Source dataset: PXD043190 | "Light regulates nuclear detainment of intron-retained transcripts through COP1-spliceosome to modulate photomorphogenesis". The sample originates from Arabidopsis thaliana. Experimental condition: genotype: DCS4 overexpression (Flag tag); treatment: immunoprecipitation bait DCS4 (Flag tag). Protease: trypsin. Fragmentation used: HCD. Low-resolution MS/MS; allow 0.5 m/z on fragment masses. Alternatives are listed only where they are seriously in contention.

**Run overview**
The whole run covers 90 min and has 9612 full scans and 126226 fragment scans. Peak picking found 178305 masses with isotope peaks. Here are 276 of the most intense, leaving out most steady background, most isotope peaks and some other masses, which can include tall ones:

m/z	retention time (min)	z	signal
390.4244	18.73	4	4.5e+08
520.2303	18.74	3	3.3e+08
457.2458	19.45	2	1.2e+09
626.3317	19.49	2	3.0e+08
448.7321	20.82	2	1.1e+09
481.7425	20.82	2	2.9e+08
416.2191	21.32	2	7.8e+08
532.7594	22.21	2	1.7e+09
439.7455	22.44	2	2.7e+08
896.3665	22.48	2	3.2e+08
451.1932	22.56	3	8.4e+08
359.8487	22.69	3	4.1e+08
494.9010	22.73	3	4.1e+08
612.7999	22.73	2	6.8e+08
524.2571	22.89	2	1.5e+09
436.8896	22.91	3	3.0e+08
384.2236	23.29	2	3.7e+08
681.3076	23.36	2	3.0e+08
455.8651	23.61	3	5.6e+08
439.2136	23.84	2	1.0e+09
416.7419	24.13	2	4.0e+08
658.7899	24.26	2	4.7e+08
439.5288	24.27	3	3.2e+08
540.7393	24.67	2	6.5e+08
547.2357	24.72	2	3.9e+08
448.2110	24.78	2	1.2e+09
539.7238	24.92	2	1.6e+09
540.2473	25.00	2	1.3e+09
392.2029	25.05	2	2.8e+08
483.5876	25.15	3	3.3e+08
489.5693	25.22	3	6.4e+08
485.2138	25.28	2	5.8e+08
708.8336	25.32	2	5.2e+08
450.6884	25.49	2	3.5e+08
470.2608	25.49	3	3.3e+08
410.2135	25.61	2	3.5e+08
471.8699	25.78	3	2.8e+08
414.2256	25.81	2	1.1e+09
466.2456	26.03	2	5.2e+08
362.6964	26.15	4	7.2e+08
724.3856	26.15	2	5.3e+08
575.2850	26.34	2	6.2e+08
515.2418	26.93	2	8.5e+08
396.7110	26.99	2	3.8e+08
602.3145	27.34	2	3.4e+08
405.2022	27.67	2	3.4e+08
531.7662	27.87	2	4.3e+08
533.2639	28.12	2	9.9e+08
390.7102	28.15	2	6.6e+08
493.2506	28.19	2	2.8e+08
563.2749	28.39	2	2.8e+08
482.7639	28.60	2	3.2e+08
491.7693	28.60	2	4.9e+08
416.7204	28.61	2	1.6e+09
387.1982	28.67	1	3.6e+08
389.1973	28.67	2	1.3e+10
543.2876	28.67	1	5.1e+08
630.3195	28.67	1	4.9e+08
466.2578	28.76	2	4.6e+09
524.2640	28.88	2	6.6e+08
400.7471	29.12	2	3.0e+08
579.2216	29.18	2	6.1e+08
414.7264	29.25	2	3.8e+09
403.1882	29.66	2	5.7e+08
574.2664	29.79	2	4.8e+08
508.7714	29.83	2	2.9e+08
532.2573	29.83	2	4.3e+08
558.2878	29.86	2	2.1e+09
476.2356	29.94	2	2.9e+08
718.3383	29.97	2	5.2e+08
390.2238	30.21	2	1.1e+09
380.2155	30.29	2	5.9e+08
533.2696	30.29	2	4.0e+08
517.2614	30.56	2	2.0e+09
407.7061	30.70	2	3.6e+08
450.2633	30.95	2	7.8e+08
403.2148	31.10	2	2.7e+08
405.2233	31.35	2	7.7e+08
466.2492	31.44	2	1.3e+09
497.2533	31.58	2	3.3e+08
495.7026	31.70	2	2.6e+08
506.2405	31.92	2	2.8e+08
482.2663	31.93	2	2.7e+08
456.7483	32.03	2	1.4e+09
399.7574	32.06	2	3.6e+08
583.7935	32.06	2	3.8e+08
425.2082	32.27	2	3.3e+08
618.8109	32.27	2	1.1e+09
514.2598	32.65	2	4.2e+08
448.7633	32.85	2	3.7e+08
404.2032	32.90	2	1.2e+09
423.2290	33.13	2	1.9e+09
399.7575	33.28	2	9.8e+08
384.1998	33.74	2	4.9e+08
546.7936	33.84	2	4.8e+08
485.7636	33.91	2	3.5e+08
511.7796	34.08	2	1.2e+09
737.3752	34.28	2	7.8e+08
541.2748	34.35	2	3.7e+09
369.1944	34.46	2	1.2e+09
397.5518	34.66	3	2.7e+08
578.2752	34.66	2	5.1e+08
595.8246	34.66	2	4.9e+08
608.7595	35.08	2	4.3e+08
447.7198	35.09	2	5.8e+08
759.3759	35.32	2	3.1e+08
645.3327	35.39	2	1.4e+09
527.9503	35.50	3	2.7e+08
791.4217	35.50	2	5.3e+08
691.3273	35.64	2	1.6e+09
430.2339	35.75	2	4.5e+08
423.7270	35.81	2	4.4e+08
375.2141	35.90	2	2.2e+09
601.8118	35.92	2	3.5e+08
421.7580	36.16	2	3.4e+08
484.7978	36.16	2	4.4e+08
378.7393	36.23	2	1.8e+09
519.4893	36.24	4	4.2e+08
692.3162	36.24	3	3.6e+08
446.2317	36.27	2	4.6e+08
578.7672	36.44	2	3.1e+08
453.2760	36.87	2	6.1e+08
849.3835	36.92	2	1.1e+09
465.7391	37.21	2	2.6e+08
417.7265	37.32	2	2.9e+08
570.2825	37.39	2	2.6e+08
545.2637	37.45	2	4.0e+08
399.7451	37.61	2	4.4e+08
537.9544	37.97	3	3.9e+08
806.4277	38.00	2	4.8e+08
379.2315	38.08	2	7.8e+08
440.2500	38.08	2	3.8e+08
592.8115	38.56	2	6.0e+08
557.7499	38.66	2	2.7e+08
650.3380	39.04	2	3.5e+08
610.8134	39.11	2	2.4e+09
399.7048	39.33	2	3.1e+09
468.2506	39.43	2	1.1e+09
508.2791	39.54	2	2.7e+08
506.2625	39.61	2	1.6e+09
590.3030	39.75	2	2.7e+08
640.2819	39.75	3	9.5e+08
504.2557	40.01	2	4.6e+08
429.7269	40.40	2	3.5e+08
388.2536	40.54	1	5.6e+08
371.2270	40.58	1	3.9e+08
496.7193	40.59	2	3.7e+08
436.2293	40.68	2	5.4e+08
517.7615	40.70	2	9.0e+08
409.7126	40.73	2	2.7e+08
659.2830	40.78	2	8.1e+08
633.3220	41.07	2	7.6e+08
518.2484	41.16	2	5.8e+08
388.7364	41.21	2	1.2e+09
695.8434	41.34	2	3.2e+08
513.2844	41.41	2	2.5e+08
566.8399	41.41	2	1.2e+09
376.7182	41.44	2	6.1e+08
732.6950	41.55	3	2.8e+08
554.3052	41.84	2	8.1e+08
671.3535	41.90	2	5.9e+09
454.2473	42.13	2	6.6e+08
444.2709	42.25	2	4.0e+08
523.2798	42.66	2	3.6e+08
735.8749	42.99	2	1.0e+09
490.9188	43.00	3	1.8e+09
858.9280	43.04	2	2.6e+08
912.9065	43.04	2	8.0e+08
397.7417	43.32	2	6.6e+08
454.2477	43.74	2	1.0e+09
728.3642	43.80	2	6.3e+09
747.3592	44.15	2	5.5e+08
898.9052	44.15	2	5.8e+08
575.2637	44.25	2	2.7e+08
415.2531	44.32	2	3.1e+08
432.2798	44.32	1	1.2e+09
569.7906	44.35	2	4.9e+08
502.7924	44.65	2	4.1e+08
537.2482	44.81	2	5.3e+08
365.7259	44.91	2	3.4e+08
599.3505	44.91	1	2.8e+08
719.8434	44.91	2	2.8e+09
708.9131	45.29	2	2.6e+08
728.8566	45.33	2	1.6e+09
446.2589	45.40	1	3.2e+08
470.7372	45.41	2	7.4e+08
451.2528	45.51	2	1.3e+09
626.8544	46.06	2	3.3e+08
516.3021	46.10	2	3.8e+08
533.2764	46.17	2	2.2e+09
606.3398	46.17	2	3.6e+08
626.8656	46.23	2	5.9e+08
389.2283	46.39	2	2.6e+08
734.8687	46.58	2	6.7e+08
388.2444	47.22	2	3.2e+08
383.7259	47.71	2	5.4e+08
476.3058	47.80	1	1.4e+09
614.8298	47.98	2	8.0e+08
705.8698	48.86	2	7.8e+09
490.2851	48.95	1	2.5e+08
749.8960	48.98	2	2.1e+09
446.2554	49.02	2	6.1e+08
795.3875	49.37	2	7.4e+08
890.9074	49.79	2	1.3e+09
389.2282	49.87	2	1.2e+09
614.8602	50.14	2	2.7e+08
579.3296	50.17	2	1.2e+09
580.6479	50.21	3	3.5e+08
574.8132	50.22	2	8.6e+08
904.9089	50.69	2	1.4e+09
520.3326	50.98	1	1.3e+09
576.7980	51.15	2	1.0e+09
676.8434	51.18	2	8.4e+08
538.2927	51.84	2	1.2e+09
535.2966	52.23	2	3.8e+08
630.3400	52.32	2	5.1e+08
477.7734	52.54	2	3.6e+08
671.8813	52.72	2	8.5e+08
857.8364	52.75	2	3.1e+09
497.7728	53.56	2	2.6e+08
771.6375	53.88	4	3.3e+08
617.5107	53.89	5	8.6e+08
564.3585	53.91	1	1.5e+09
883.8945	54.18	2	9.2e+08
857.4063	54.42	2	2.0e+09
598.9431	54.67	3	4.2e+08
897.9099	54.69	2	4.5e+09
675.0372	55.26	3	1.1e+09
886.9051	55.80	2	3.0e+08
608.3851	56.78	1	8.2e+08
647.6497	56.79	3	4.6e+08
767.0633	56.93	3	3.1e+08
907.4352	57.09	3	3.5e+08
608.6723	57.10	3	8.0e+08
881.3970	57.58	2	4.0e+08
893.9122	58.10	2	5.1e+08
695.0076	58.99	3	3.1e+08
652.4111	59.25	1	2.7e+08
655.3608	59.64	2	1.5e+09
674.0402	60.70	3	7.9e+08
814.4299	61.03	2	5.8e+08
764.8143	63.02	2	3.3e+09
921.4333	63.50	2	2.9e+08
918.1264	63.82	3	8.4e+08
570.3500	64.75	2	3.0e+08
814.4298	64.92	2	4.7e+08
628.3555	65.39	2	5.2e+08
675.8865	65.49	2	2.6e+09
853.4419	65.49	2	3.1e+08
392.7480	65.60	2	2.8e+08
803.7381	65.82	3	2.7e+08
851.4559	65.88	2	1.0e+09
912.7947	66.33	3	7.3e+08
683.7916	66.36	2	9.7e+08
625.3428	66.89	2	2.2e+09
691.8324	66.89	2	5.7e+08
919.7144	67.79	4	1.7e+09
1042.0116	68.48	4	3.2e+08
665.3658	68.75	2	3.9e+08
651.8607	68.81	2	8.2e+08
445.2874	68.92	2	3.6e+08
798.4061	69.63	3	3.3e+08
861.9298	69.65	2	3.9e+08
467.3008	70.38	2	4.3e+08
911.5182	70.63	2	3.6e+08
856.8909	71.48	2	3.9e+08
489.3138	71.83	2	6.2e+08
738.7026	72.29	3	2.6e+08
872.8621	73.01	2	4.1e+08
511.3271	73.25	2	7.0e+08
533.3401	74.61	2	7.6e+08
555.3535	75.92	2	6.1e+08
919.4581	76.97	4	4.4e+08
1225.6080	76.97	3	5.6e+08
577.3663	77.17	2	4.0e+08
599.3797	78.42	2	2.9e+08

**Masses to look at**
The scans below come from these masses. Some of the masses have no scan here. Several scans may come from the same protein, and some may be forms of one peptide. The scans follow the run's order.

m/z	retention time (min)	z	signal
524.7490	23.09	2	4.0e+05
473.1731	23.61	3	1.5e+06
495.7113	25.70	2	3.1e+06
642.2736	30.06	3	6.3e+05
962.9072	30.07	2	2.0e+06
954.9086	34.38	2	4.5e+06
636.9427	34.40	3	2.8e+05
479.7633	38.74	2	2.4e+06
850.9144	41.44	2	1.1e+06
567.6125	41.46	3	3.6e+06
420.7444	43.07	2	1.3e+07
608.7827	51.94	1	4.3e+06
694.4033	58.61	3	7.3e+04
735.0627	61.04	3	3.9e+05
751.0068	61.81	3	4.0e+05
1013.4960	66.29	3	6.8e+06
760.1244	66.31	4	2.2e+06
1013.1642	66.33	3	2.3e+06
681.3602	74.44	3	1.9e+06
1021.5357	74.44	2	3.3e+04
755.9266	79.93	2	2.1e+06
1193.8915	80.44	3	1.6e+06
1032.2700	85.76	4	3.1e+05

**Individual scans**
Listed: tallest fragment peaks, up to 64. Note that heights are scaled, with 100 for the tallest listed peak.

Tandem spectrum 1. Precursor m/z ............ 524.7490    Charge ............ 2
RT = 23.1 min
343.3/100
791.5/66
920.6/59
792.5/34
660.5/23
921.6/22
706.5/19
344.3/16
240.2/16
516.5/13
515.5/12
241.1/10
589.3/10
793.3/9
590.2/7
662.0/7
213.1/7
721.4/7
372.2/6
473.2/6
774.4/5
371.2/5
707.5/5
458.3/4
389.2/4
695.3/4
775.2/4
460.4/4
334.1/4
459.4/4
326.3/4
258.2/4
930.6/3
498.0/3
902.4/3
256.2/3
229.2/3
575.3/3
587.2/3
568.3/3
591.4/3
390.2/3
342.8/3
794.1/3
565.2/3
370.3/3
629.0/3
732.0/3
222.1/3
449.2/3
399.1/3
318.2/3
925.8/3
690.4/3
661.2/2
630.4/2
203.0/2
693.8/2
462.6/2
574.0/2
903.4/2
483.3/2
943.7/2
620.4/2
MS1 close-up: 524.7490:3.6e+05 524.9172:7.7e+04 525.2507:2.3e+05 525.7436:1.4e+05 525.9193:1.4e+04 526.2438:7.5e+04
Assignments: 343.3 = y3 +PAR | 458.3 = y4 +D | 589.3 = y5 +M | 660.5 = y6 +A | 791.5 = y7 +M | 920.6 = y8 +E | 258.2 = b2 +KE | 389.2 = b3 +M | 460.4 = b4 +A | 706.5 = b6 +MD | 326.3 = y3-17 | 774.4 = y7-17 | 902.4 = y8-18 | 240.2 = b2-18 | 371.2 = b3-18 | 372.2 = b3-17 | 515.5 = p-18(2+) | 707.5 = b6 isotope | 792.5 = y7 isotope | 903.4 = y8-18 isotope | 921.6 = y8 isotope
Top hit: KEMAMDPAR
Estimated confidence: 99%

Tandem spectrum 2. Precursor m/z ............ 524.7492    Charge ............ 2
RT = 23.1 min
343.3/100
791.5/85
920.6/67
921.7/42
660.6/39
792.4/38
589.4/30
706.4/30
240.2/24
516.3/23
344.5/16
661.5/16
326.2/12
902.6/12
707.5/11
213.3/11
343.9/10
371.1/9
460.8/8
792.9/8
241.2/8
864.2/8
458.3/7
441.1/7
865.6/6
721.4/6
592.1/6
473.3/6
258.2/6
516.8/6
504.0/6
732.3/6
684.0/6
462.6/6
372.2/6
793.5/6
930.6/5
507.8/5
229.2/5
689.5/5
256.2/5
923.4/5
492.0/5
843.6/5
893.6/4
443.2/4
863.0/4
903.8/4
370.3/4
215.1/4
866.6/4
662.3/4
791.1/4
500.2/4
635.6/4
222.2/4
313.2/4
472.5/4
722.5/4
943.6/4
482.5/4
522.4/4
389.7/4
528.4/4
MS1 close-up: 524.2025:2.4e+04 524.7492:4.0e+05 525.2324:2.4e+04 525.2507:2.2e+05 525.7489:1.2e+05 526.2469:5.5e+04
The same precursor as scan 1 and at about the same time. The peaks in common include scan 1's b2, b6, y3, y4, y5, y6, y7 and y8.
Assignments: 343.3 = y3 +PAR | 458.3 = y4 +D | 589.4 = y5 +M | 660.6 = y6 +A | 791.5 = y7 +M | 920.6 = y8 +E | 460.8 = y8(2+) | 258.2 = b2 +KE | 706.4 = b6 | 326.2 = y3-17 | 902.6 = y8-18 | 240.2 = b2-18 | 371.1 = b3-18 | 661.5 = y6 isotope | 707.5 = b6 isotope | 792.4 = y7 isotope | 903.8 = y8-18 isotope | 921.7 = y8 isotope
Top hit: KEMAMDPAR
Estimated confidence: 99%

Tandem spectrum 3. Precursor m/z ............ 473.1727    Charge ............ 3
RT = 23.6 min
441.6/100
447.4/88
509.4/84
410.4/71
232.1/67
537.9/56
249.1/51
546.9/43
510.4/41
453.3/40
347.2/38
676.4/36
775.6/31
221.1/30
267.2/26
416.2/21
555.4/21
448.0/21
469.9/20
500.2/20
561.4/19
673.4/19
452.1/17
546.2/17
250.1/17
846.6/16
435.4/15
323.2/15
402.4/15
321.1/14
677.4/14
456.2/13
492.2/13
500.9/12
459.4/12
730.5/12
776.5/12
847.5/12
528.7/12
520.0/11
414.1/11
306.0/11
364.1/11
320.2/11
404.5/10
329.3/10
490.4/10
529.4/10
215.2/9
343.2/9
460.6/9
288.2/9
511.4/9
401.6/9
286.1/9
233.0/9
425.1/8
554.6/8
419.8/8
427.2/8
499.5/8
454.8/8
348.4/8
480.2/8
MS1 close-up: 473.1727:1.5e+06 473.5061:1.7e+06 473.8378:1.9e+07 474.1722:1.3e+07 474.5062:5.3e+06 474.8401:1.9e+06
Assignments: none made
Top hit: unassigned

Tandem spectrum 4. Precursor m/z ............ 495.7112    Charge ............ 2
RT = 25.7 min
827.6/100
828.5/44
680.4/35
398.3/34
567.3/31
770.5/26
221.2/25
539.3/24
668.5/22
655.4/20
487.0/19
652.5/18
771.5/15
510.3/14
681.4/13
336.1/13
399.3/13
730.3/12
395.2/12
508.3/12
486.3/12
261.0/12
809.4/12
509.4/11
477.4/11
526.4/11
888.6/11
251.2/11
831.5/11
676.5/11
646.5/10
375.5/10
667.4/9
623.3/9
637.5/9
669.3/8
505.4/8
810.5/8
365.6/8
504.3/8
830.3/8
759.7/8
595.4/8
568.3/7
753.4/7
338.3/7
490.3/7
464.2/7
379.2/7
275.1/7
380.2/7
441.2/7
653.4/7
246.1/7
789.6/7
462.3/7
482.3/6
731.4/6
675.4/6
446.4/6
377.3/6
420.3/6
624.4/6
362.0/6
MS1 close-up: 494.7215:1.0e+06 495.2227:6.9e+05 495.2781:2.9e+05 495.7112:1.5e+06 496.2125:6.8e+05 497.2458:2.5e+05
Assignments: 261.0 = y2 +LE | 398.3 = y3 +H | 526.4 = y4 +Q | 655.4 = y5 +E | 770.5 = y6 +D | 827.6 = y7 +G | 221.2 = b2 +YG | 336.1 = b3 +D | 730.3 = b6 +EQH | 508.3 = y4-18 | 753.4 = y6-17 | 809.4 = y7-18 | 487.0 = p-18(2+) | 399.3 = y3 isotope | 731.4 = b6 isotope | 771.5 = y6 isotope | 828.5 = y7 isotope
Top hit: YGDEQHLE
Estimated confidence: 99%

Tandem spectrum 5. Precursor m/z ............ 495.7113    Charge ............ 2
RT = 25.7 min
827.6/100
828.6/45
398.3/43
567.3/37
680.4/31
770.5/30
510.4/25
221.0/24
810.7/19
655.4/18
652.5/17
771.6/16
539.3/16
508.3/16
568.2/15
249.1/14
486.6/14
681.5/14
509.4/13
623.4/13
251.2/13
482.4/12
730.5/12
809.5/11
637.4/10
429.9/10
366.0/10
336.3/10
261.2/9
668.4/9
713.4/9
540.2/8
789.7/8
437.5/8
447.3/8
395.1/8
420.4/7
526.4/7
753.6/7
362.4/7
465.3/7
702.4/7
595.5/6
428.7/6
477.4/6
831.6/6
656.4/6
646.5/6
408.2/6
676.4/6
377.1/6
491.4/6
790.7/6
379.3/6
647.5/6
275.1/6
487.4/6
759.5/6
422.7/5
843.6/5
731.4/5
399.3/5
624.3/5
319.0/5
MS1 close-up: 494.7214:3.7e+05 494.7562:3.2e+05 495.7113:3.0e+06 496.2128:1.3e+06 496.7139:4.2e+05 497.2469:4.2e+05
The same precursor as scan 4 and at about the same time. The peaks in common include scan 4's b3, b6, y2, y3, y4, y5, y6 and y7.
Assignments: 261.2 = y2 +LE | 398.3 = y3 +H | 526.4 = y4 +Q | 655.4 = y5 +E | 770.5 = y6 +D | 827.6 = y7 +G | 221.0 = b2 +YG | 336.3 = b3 +D | 465.3 = b4 +E | 730.5 = b6 +QH | 843.6 = b7 +L | 508.3 = y4-18 | 637.4 = y5-18 | 809.5 = y7-18 | 447.3 = b4-18 | 713.4 = b6-17 | 702.4 = a6 | 486.6 = p-18(2+) | 399.3 = y3 isotope | 656.4 = y5 isotope | 731.4 = b6 isotope | 771.6 = y6 isotope | 828.6 = y7 isotope
Top hit: YGDEQHLE
Estimated confidence: 99%

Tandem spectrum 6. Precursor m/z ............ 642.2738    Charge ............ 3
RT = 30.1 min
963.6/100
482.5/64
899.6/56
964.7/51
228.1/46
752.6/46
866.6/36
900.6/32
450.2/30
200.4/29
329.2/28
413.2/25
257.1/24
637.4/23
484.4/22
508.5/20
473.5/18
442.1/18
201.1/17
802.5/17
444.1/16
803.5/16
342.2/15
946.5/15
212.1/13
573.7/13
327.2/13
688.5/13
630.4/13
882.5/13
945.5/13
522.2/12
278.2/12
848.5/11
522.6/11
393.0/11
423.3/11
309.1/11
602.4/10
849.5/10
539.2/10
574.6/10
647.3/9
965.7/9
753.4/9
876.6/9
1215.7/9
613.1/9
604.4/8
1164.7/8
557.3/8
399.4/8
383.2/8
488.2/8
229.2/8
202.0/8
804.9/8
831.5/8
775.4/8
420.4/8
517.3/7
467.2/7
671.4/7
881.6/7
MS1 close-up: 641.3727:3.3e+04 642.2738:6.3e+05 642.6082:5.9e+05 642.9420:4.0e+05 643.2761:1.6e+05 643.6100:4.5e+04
Assignments: 508.5 = y4 | 637.4 = y5 +E | 752.6 = y6 +D | 866.6 = y7 +N | 963.6 = y8 +P | 482.5 = y8(2+) | 1164.7 = y10 +SN | 228.1 = b2 +NI | 342.2 = b3 +N | 484.4 = b5 +AA | 647.3 = b6 +Y | 802.5 = b15(2+) | 467.2 = b5-17 | 630.4 = b6-17 | 831.5 = b8-17 | 200.4 = a2 | 848.5 = b8 or y7-18 | 753.4 = y6 isotope | 964.7 = y8 isotope
Top hit: NINAAYNSNPNDEDAM[Oxidation]R
Estimated confidence: 99%

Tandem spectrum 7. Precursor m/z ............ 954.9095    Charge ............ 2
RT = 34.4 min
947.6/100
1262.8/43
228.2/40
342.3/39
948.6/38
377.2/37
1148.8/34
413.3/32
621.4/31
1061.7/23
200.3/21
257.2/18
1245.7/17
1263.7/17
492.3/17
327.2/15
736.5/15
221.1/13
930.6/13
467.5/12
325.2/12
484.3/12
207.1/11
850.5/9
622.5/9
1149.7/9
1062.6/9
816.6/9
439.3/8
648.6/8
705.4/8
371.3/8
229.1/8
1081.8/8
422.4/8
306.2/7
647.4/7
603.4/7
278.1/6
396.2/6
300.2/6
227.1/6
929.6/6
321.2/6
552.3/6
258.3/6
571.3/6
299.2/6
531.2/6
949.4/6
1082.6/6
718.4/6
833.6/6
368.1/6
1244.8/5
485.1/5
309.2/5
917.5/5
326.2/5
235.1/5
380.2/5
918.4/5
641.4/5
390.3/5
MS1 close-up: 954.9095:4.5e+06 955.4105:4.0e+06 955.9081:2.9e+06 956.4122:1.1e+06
Compared with scan 6, this peptide measures about 16.00 Da lighter. Recurring here: that scan's b2, b3, b5 and b6. Shifted by that mass: that scan's y4 to 492.3, y5 to 621.4, y6 to 736.5, y7 to 850.5, y8 to 947.6.
Assignments: 306.2 = y2 +MR | 377.2 = y3 +A | 492.3 = y4 +D | 621.4 = y5 +E | 736.5 = y6 +D | 850.5 = y7 +N | 947.6 = y8 +P | 1061.7 = y9 +N | 1148.8 = y10 +S | 1262.8 = y11 +N | 228.2 = b2 +NI | 342.3 = b3 +N | 413.3 = b4 +A | 484.3 = b5 +A | 647.4 = b6 +Y | 603.4 = y5-18 | 718.4 = y6-18 | 833.6 = y7-17 | 929.6 = y8-18 | 930.6 = y8-17 | 1245.7 = y11-17 | 325.2 = b3-17 | 396.2 = b4-17 | 467.5 = b5-17 | 200.3 = a2 | 622.5 = y5 isotope | 948.6 = y8 isotope | 1062.6 = y9 isotope | 1149.7 = y10 isotope | 1263.7 = y11 isotope
Top hit: NINAAYNSNPNDEDAMR
Estimated confidence: 99%

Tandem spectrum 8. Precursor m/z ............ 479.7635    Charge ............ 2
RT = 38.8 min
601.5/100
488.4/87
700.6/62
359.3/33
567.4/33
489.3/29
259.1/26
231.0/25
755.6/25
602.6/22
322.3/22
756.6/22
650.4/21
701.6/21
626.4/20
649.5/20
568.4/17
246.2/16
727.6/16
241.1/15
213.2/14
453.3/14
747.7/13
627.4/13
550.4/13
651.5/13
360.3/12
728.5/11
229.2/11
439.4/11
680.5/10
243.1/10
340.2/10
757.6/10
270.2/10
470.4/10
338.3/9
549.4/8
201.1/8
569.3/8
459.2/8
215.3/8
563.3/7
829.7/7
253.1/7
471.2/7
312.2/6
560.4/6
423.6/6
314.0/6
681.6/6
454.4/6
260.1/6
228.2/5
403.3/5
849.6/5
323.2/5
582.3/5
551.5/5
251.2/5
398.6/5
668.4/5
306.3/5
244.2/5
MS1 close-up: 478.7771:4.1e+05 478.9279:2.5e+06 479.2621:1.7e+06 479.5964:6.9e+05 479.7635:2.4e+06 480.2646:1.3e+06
Assignments: 246.2 = y2 +AR | 359.3 = y3 +I | 488.4 = y4 +E | 601.5 = y5 +I | 700.6 = y6 +V | 829.7 = y7 +E | 259.1 = b2 +EE | 228.2 = y2-18 | 229.2 = y2-17 | 470.4 = y4-18 | 241.1 = b2-18 | 340.2 = b3-18 | 453.3 = b4-18 | 582.3 = b5-18 | 454.4 = b4-18 isotope | 489.3 = y4 isotope | 602.6 = y5 isotope | 701.6 = y6 isotope
Top hit: EEVIEIAR
Estimated confidence: 99%

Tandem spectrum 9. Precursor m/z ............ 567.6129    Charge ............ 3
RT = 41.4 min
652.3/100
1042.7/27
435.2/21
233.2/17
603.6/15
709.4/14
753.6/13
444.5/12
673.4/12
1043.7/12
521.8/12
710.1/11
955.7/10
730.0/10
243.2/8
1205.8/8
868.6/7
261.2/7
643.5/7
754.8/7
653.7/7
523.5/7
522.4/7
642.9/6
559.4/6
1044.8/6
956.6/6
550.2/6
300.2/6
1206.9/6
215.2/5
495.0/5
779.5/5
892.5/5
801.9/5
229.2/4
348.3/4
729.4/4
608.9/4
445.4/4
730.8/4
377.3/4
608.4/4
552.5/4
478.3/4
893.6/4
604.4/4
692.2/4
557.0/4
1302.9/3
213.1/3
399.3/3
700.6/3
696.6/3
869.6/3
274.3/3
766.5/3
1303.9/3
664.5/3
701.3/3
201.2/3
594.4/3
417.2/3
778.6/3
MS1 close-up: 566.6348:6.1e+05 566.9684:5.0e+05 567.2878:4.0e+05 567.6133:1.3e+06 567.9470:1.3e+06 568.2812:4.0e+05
Assignments: 274.3 = y2 +VR | 444.5 = y4 +GI | 559.4 = y5 +D | 696.6 = y6 +H | 753.6 = y7 +G | 868.6 = y8 +D | 955.7 = y9 +S | 1042.7 = y10 +S | 521.8 = y10(2+) | 1205.8 = y11 +Y | 603.6 = y11(2+) | 1302.9 = y12 +P | 652.3 = y12(2+) | 709.4 = y13(2+) +D | 435.2 = y8(2+) or y12(3+) | 445.4 = y4 isotope | 869.6 = y8 isotope | 956.6 = y9 isotope | 1043.7 = y10 isotope | 1206.9 = y11 isotope | 1303.9 = y12 isotope
Top hit: VALDPYSSDGHDGIVR
Estimated confidence: 99%

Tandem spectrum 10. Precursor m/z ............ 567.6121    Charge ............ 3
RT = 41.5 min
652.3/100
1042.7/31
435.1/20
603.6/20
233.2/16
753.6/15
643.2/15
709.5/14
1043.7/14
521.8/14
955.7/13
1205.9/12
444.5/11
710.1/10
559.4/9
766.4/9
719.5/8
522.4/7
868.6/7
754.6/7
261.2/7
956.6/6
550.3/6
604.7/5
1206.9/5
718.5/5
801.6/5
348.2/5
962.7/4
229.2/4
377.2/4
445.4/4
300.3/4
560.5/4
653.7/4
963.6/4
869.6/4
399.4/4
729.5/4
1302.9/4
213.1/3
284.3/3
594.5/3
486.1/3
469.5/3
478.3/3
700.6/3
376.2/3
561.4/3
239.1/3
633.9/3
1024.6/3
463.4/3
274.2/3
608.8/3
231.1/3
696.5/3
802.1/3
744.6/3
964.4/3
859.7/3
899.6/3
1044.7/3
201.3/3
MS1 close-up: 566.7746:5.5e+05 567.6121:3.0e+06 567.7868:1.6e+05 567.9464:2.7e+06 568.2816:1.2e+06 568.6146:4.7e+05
The same precursor as scan 9 and at about the same time. Recurring here: scan 9's y9, y10, y10(2+), y11, y11(2+), y12, y12(2+) and y13(2+).
Assignments: 444.5 = y4 | 559.4 = y5 +D | 696.5 = y6 +H | 753.6 = y7 +G | 868.6 = y8 +D | 955.7 = y9 +S | 1042.7 = y10 +S | 521.8 = y10(2+) | 1205.9 = y11 +Y | 603.6 = y11(2+) | 1302.9 = y12 +P | 652.3 = y12(2+) | 709.5 = y13(2+) +D | 801.6 = y15(2+) +AL | 284.3 = b3 +VAL | 399.4 = b4 +D | 1024.6 = y10-18 | 643.2 = y12-18(2+) | 435.1 = y8(2+) or y12(3+) | 445.4 = y4 isotope | 560.5 = y5 isotope | 754.6 = y7 isotope | 869.6 = y8 isotope | 956.6 = y9 isotope | 1043.7 = y10 isotope | 1206.9 = y11 isotope
Top hit: VALDPYSSDGHDGIVR
Estimated confidence: 99%

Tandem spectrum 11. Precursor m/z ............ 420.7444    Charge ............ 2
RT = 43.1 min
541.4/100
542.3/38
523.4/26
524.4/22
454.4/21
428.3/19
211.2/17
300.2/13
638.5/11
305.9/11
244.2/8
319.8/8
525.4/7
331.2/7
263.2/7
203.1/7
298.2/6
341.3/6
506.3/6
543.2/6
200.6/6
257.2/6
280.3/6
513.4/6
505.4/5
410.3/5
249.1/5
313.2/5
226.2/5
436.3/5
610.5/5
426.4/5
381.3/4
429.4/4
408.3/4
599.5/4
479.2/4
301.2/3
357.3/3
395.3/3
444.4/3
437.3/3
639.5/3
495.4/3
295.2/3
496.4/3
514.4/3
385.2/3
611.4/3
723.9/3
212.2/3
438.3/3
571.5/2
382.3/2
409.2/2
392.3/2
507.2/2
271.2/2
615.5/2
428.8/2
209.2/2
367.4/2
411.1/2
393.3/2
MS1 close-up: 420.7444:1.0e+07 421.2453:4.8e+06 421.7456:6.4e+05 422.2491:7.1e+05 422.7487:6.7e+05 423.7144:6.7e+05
Assignments: 203.1 = y2 +IA | 300.2 = y3 +P | 244.2 = b2 +DK | 331.2 = b3 +S | 428.3 = b4 +P | 541.4 = b5 +L | 638.5 = b6 +P | 226.2 = b2-18 | 313.2 = b3-18 | 410.3 = b4-18 | 523.4 = b5-18 | 542.3 = b5 isotope | 639.5 = b6 isotope
Top hit: DKSPLPIA
Estimated confidence: 95%

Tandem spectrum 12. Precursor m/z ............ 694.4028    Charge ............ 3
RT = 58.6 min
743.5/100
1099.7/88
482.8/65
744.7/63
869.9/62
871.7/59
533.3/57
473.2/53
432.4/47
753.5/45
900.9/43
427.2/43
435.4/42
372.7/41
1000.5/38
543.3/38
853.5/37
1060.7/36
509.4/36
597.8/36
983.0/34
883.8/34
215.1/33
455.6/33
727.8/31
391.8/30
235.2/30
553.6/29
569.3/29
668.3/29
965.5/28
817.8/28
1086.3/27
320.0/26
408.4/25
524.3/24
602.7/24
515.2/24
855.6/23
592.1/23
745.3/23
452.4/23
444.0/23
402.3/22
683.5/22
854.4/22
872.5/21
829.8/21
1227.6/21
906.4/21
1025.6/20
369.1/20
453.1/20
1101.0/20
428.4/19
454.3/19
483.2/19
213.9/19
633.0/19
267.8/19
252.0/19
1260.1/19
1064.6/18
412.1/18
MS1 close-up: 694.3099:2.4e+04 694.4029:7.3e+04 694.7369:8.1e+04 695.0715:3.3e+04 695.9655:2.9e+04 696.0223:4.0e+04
Assignments: 432.4 = y4 | 533.3 = y5 +T | 743.5 = y7 +PL | 871.7 = y8 +Q | 1000.5 = y9 +E | 1099.7 = y10 +V | 569.3 = b5 | 391.8 = b7(2+) +VN | 435.4 = b8(2+) +S | 483.2 = b9-18(2+) | 428.4 = a4 | 744.7 = y7 isotope
Top hit: KEVVLVNSIVEQPLTGLSR
Estimated confidence: 99%

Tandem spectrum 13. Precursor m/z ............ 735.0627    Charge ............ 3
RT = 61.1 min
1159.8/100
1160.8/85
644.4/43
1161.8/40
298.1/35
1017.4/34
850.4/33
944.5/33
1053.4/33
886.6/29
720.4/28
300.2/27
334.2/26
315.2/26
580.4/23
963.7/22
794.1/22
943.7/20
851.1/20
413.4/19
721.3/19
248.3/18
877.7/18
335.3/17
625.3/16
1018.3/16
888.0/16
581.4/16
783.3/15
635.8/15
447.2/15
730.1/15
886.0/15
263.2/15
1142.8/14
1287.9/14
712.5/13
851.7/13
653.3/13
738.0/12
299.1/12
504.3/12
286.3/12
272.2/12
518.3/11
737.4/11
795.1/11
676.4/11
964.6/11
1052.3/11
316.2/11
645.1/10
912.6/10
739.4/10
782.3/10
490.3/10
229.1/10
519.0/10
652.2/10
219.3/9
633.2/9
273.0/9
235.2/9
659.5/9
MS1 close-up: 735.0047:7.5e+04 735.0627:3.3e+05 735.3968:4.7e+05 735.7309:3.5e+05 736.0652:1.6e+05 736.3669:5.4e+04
Assignments: 248.3 = y2 +TK | 720.4 = y7 | 963.7 = y9 +NE | 1159.8 = y11 +PV | 580.4 = y11(2+) | 1287.9 = y12 +K | 644.4 = y12(2+) | 737.4 = y13(2+) +W | 794.1 = y14(2+) +L | 850.4 = y15(2+) +L | 886.0 = y16(2+) +A | 943.7 = y17(2+) +D | 1017.4 = y18(2+) +F | 504.3 = b5 | 300.2 = b3-18 | 712.5 = b7-18 | 964.6 = y9 isotope | 1160.8 = y11 isotope
Top hit: VAFDALLWKPVNEGSSQITK
Estimated confidence: 99%

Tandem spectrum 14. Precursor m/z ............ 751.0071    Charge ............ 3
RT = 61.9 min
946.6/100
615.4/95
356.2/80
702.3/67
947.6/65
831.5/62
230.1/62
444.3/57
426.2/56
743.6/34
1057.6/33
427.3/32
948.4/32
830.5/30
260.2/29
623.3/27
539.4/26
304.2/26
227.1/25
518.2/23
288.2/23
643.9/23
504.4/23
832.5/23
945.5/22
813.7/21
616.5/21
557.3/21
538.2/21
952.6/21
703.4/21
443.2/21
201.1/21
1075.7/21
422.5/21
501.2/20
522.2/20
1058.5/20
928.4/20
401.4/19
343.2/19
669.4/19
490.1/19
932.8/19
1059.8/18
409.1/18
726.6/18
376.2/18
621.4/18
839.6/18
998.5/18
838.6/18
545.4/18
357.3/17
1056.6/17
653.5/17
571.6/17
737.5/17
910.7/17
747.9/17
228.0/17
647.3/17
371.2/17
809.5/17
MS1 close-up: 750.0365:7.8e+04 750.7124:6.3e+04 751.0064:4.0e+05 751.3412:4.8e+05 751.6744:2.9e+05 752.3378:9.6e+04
Assignments: 260.2 = y2 +IK | 518.2 = y4 +EE | 615.4 = y5 +P | 702.3 = y6 +S | 831.5 = y7 +E | 946.6 = y8 +D | 538.2 = y9(2+) +Q | 230.1 = b2 +DN | 343.2 = b3 +L | 444.3 = b4 +T | 557.3 = b5 +L | 743.6 = b6 +W | 653.5 = b11(2+) | 371.2 = y3-18 | 928.4 = y8-18 | 426.2 = b4-18 | 539.4 = b5-18 | 616.5 = y5 isotope | 703.4 = y6 isotope | 832.5 = y7 isotope | 947.6 = y8 isotope
Top hit: DNLTLWTSDMQDESPEEIK
Estimated confidence: 99%

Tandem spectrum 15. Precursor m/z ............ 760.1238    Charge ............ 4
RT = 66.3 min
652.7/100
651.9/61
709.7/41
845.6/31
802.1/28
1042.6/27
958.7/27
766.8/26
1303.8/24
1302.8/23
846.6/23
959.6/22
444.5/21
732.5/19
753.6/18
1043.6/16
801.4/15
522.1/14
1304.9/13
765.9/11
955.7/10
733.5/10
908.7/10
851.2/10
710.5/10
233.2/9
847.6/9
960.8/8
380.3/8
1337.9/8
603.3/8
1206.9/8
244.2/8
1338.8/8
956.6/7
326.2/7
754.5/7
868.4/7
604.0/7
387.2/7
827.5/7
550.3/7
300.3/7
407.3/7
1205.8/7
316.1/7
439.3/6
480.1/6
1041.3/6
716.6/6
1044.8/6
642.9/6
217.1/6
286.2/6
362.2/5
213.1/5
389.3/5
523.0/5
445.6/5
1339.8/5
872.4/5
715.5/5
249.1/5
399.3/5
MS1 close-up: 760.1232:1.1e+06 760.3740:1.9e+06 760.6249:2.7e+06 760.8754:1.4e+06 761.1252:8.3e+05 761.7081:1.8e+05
Compared with scan 9, the neutral mass is about 1336.65 Da heavier. Recurring here: that scan's y4, y7, y9, y10, y10(2+), y12, y12(2+) and y13(2+).
Assignments: 444.5 = y4 | 753.6 = y7 +GHD | 955.7 = y9 +SD | 1042.6 = y10 +S | 522.1 = y10(2+) | 1302.8 = y12 +PY | 651.9 = y12(2+) | 709.7 = y13(2+) +D | 765.9 = y14(2+) +L | 851.2 = y16(2+) +VA | 908.7 = y17(2+) +D | 244.2 = b2 +DK | 407.3 = b3 +Y | 732.5 = b6 +PDL | 845.6 = b7 +I | 958.7 = b8 +I | 480.1 = b8(2+) | 1337.9 = b11 +YTD | 389.3 = b3-18 | 715.5 = b6-17 | 827.5 = b7-18 | 445.6 = y4 isotope | 733.5 = b6 isotope | 956.6 = y9 isotope | 1043.6 = y10 isotope | 1338.8 = b11 isotope
Top hit: DKYPDLIIYTDVALDPYSSDGHDGIVR
Estimated confidence: 99%

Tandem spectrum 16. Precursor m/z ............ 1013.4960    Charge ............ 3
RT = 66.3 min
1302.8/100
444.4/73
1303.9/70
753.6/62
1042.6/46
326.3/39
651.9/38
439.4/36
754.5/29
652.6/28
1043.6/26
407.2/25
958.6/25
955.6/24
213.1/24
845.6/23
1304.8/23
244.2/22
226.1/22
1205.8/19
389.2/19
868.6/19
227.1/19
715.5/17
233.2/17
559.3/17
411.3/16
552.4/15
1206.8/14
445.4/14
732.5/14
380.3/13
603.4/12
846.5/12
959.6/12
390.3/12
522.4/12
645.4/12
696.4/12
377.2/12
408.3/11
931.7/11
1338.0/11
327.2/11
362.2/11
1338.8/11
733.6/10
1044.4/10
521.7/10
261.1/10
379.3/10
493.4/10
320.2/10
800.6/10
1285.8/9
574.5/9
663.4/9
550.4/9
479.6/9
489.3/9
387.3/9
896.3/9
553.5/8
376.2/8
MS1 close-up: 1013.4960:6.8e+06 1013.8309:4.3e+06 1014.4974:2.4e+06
Assignments: 387.3 = y3 +IVR | 444.4 = y4 +G | 559.3 = y5 +D | 696.4 = y6 +H | 753.6 = y7 +G | 955.6 = y9 +SD | 1042.6 = y10 +S | 1302.8 = y12 +PY | 651.9 = y12(2+) | 244.2 = b2 +DK | 407.2 = b3 +Y | 732.5 = b6 +PDL | 845.6 = b7 +I | 958.6 = b8 +I | 1338.0 = b11 +YTD | 389.2 = b3-18 | 715.5 = b6-17 | 379.3 = a3 | 868.6 = y8 or b15(2+) | 1205.8 = y11 or b10-17 | 445.4 = y4 isotope | 846.5 = b7 isotope | 959.6 = b8 isotope | 1043.6 = y10 isotope | 1303.9 = y12 isotope | 1338.8 = b11 isotope
Top hit: DKYPDLIIYTDVALDPYSSDGHDGIVR isolated at M+1
Estimated confidence: 99%

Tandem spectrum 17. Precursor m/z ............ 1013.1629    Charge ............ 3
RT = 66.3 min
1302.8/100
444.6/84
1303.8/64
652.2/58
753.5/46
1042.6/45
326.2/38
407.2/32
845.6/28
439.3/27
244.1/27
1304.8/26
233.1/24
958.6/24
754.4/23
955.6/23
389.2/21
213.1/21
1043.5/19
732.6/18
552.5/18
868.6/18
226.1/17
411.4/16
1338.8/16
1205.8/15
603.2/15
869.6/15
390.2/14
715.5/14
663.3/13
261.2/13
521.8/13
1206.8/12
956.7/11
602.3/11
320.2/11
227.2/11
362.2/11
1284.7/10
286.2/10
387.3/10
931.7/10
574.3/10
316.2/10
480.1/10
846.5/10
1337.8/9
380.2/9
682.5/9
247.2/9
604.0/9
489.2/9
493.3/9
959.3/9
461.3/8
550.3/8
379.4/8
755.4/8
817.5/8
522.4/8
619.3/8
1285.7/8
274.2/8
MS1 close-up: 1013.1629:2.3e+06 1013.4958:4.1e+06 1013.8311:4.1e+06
The same neutral mass as scan 15, at another charge and at about the same time. The peaks in common include scan 15's b11, y4, y7, y9, y10, y10(2+), y12 and y12(2+).
Assignments: 274.2 = y2 +VR | 387.3 = y3 +I | 444.6 = y4 +G | 753.5 = y7 +GHD | 955.6 = y9 +SD | 1042.6 = y10 +S | 521.8 = y10(2+) | 1205.8 = y11 +Y | 1302.8 = y12 +P | 652.2 = y12(2+) | 959.3 = y18(2+) | 244.1 = b2 +DK | 407.2 = b3 +Y | 619.3 = b5 +PD | 732.6 = b6 +L | 845.6 = b7 +I | 958.6 = b8 +I | 480.1 = b8(2+) | 1337.8 = b11 +YTD | 1284.7 = y12-18 | 602.3 = b5-17 | 715.5 = b6-17 | 379.4 = a3 | 868.6 = y8 or b15(2+) | 846.5 = b7 isotope | 956.7 = y9 isotope | 1043.5 = y10 isotope | 1206.8 = y11 isotope | 1303.8 = y12 isotope
Top hit: DKYPDLIIYTDVALDPYSSDGHDGIVR
Estimated confidence: 99%

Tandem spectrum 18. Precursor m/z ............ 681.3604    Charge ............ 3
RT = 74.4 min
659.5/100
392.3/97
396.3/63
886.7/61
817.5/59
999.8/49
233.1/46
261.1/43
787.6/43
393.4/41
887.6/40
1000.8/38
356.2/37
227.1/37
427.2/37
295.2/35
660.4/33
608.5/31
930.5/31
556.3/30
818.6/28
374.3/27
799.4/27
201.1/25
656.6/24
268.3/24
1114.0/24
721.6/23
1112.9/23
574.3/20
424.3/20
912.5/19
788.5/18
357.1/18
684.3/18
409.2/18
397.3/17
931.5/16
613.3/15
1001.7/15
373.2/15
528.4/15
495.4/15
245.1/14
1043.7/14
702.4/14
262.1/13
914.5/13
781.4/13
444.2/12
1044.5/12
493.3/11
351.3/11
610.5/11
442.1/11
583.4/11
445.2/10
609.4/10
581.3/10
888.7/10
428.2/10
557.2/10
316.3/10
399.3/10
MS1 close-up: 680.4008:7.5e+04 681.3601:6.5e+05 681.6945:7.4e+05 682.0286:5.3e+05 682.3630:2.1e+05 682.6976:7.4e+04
Assignments: 295.2 = y2 +YL | 392.3 = y3 +P | 659.5 = y6 +PGL | 787.6 = y7 +K | 886.7 = y8 +V | 999.8 = y9 +L | 1112.9 = y10 +L | 245.1 = b2 +ED | 374.3 = b3 +E | 574.3 = b5 +AE | 702.4 = b7 +GA | 817.5 = b8 +D | 930.5 = b9 +I | 1043.7 = b10 +L | 556.3 = b5-18 | 613.3 = b6-18 | 912.5 = b9-18 | 799.4 = b8-18 or y15(2+) | 660.4 = y6 isotope | 788.5 = y7 isotope | 818.6 = b8 isotope | 887.6 = y8 isotope | 931.5 = b9 isotope | 1000.8 = y9 isotope
Top hit: EDEAEGADILLVKPGLPYL
Estimated confidence: 99%

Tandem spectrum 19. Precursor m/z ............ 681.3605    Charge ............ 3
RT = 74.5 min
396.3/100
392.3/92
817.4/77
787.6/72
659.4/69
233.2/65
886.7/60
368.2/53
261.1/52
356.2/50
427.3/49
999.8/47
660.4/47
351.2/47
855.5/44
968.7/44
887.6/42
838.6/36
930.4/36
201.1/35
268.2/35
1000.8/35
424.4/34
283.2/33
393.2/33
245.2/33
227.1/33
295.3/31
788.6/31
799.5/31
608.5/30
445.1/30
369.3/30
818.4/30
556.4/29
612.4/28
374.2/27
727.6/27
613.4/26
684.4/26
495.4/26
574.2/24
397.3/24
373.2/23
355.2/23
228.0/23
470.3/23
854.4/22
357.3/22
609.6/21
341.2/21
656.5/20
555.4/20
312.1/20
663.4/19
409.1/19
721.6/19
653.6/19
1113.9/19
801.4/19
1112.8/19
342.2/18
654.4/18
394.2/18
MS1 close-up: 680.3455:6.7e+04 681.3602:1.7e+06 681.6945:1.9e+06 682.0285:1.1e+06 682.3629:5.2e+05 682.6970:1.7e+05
The same precursor as scan 18 and at about the same time. Recurring here: that scan's b9, y2, y3, y6, y7, y8, y9 and y10.
Assignments: 295.3 = y2 +YL | 392.3 = y3 +P | 659.4 = y6 +PGL | 787.6 = y7 +K | 886.7 = y8 +V | 999.8 = y9 +L | 1112.8 = y10 +L | 799.5 = y15(2+) | 245.2 = b2 +ED | 374.2 = b3 +E | 445.1 = b4 +A | 574.2 = b5 +E | 817.4 = b8 +GAD | 930.4 = b9 +I | 227.1 = b2-18 | 356.2 = b3-18 | 393.2 = y3 isotope | 788.6 = y7 isotope | 818.4 = b8 isotope | 887.6 = y8 isotope | 1000.8 = y9 isotope
Top hit: EDEAEGADILLVKPGLPYL
Estimated confidence: 99%

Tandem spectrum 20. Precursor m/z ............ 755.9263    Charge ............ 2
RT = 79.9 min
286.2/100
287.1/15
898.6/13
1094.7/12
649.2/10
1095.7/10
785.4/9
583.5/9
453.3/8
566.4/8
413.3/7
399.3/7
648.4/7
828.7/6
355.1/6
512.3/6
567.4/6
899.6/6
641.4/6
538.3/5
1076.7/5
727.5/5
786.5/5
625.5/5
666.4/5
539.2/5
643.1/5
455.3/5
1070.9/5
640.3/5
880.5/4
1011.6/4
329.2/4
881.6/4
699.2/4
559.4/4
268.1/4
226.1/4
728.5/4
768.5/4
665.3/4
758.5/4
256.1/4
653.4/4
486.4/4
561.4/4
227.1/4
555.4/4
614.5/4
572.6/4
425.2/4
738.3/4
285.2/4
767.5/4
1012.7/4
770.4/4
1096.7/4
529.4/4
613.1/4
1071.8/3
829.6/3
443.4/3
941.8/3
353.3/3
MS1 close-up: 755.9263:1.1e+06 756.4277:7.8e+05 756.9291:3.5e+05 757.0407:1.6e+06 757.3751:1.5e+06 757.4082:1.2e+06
Assignments: 286.2 = y3 +PGL | 399.3 = y4 +I | 285.2 = b3 +QGV | 413.3 = b4 +Q | 583.5 = b6 +GI | 785.4 = b8 +SD | 898.6 = b9 +I | 1011.6 = b10 +I | 453.3 = b5-17 | 566.4 = b6-17 | 653.4 = b7-17 | 767.5 = b8-18 | 768.5 = b8-17 | 880.5 = b9-18 | 1094.7 = b11-18 | 555.4 = a6 | 786.5 = b8 isotope | 899.6 = b9 isotope | 1095.7 = b11-18 isotope
Top hit: QGVQGISDIITIPGL
Estimated confidence: 99%

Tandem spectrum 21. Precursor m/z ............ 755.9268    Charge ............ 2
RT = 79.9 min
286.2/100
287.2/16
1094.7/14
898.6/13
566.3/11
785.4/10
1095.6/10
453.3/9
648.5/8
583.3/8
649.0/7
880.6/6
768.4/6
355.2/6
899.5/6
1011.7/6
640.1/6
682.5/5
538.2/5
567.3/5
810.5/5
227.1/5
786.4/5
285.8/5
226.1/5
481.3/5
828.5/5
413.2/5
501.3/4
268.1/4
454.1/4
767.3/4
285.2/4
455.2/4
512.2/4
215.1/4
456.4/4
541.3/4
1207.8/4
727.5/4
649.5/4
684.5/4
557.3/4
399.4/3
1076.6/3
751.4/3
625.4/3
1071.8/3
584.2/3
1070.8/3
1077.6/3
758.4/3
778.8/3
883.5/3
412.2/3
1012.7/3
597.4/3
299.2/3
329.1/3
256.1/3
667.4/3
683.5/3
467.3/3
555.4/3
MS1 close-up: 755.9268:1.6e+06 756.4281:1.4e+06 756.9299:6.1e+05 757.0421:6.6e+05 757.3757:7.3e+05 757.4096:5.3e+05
Same precursor as scan 20 and at about the same time. Shared peaks include that scan's b3, b4, b6, b8, b9, b10, y3 and y4.
Assignments: 286.2 = y3 +PGL | 399.4 = y4 +I | 285.2 = b3 +QGV | 413.2 = b4 +Q | 583.3 = b6 +GI | 785.4 = b8 +SD | 898.6 = b9 +I | 1011.7 = b10 +I | 453.3 = b5-17 | 566.3 = b6-17 | 767.3 = b8-18 | 768.4 = b8-17 | 880.6 = b9-18 | 1094.7 = b11-18 | 1207.8 = b12-18 | 555.4 = a6 | 567.3 = b6-17 isotope | 584.2 = b6 isotope | 786.4 = b8 isotope | 899.5 = b9 isotope | 1012.7 = b10 isotope
Top hit: QGVQGISDIITIPGL
Estimated confidence: 99%

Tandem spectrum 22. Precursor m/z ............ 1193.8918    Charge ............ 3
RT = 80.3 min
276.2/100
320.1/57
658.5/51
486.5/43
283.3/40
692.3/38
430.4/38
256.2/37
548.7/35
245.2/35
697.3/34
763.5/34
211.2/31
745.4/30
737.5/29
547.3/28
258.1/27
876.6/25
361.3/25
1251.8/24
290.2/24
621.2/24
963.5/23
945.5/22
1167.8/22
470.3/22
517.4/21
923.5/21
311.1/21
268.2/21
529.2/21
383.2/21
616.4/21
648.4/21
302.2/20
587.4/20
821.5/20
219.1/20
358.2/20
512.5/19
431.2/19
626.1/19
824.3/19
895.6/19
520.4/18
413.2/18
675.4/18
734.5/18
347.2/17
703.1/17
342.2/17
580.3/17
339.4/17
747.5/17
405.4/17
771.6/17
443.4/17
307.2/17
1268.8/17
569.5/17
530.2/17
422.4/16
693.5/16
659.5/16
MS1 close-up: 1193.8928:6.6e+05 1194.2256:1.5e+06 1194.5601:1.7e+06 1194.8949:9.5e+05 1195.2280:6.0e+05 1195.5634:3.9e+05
Assignments: 320.1 = y3 +M[Oxidation]PG | 658.5 = y7 | 290.2 = b3 +AAF | 547.3 = b5 +QE | 648.4 = b6 +T | 763.5 = b7 +D | 302.2 = y3-18 | 1251.8 = y23-18(2+) | 529.2 = b5-18 | 745.4 = b7-18 | 945.5 = b9-18 | 876.6 = b16(2+) or b8 | 963.5 = b9 or y18(2+) | 659.5 = y7 isotope
Top hit: AAFQETDISPANFVYPLFIHEGEEDTPIGAM[Oxidation]PG
Estimated confidence: 90%

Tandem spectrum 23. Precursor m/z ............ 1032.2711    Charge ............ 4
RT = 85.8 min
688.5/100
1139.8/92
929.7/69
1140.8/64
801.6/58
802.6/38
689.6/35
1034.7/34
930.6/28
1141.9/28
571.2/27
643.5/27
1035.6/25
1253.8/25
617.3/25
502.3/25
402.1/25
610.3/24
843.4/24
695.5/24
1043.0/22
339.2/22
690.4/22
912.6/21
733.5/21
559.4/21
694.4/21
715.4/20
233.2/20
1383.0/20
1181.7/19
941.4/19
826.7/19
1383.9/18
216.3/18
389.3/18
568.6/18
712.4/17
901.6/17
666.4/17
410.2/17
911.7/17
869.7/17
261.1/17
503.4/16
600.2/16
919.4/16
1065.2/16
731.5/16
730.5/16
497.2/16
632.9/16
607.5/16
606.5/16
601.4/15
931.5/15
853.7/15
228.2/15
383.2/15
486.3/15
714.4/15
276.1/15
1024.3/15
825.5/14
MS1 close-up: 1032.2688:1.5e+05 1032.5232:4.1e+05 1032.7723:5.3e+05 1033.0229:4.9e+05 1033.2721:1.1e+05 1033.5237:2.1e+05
Assignments: 389.3 = y3 +LTR | 502.3 = y4 +L | 688.5 = y6 +GE | 801.6 = y7 +I | 929.7 = y8 +Q | 1043.0 = y9 +L | 1139.8 = y10 +P | 1253.8 = y11 +N | 1383.0 = y12 +E | 261.1 = b2 +M[Oxidation]I | 733.5 = b7 | 919.4 = b9 +SV | 1034.7 = b10 +D | 1181.7 = b11 +F | 911.7 = y8-18 | 912.6 = y8-17 | 715.4 = b7-18 | 901.6 = b9-18 | 233.2 = a2 | 689.6 = y6 isotope | 802.6 = y7 isotope | 930.6 = y8 isotope | 1035.6 = b10 isotope | 1140.8 = y10 isotope | 1383.9 = y12 isotope
Top hit: M[Oxidation]ISSGLQSVDFYAINTDSQALLQSSAENPLQIGELLTR
Estimated confidence: 90%

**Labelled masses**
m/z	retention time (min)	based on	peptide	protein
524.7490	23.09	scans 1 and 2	KEMAMDPAR	NIA1
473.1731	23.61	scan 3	not assigned	-
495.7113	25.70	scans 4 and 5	YGDEQHLE	APE1 (A0A384KYJ2)
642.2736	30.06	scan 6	NINAAYNSNPNDEDAM[Oxidation]R	HSP90-6
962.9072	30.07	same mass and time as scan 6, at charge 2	NINAAYNSNPNDEDAM[Oxidation]R	HSP90-6
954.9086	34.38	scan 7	NINAAYNSNPNDEDAMR	HSP90-6
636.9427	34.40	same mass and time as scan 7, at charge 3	NINAAYNSNPNDEDAMR	HSP90-6
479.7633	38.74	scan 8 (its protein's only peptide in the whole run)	EEVIEIAR	IPMS2 (rests on one peptide)
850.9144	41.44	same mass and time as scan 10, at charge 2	VALDPYSSDGHDGIVR	HEMB1
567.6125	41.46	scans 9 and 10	VALDPYSSDGHDGIVR	HEMB1
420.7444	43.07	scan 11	DKSPLPIA	HEMB1
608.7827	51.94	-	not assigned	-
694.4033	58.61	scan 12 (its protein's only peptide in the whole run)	KEVVLVNSIVEQPLTGLSR	At2g18940 (rests on one peptide)
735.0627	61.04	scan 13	VAFDALLWKPVNEGSSQITK	At2g32450
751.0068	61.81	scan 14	DNLTLWTSDMQDESPEEIK	GRF4
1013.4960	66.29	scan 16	DKYPDLIIYTDVALDPYSSDGHDGIVR isolated at M+1	HEMB1
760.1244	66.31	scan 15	DKYPDLIIYTDVALDPYSSDGHDGIVR	HEMB1
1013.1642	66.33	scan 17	DKYPDLIIYTDVALDPYSSDGHDGIVR	HEMB1
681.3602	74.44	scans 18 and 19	EDEAEGADILLVKPGLPYL	HEMB1
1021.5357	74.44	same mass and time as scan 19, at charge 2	EDEAEGADILLVKPGLPYL	HEMB1
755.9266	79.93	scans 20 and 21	QGVQGISDIITIPGL	FTSZ1
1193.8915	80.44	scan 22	AAFQETDISPANFVYPLFIHEGEEDTPIGAM[Oxidation]PG	HEMB1
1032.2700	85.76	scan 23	M[Oxidation]ISSGLQSVDFYAINTDSQALLQSSAENPLQIGELLTR	FTSZ1

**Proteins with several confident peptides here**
- Scans 9, 10, 11, 15, 16, 17, 18, 19 and 22: 5 peptides of Delta-aminolevulinic acid dehydratase 1, chloroplastic (HEMB1, Q9SFH9). These scans cover residues 119-151, 210-236, 339-357 and 365-372 of its 430 residues.
- Scans 20, 21 and 23: 2 peptides of Cell division protein FtsZ homolog 1, chloroplastic (FTSZ1, Q42545). These scans cover residues 92-129 and 254-268 of its 433 residues.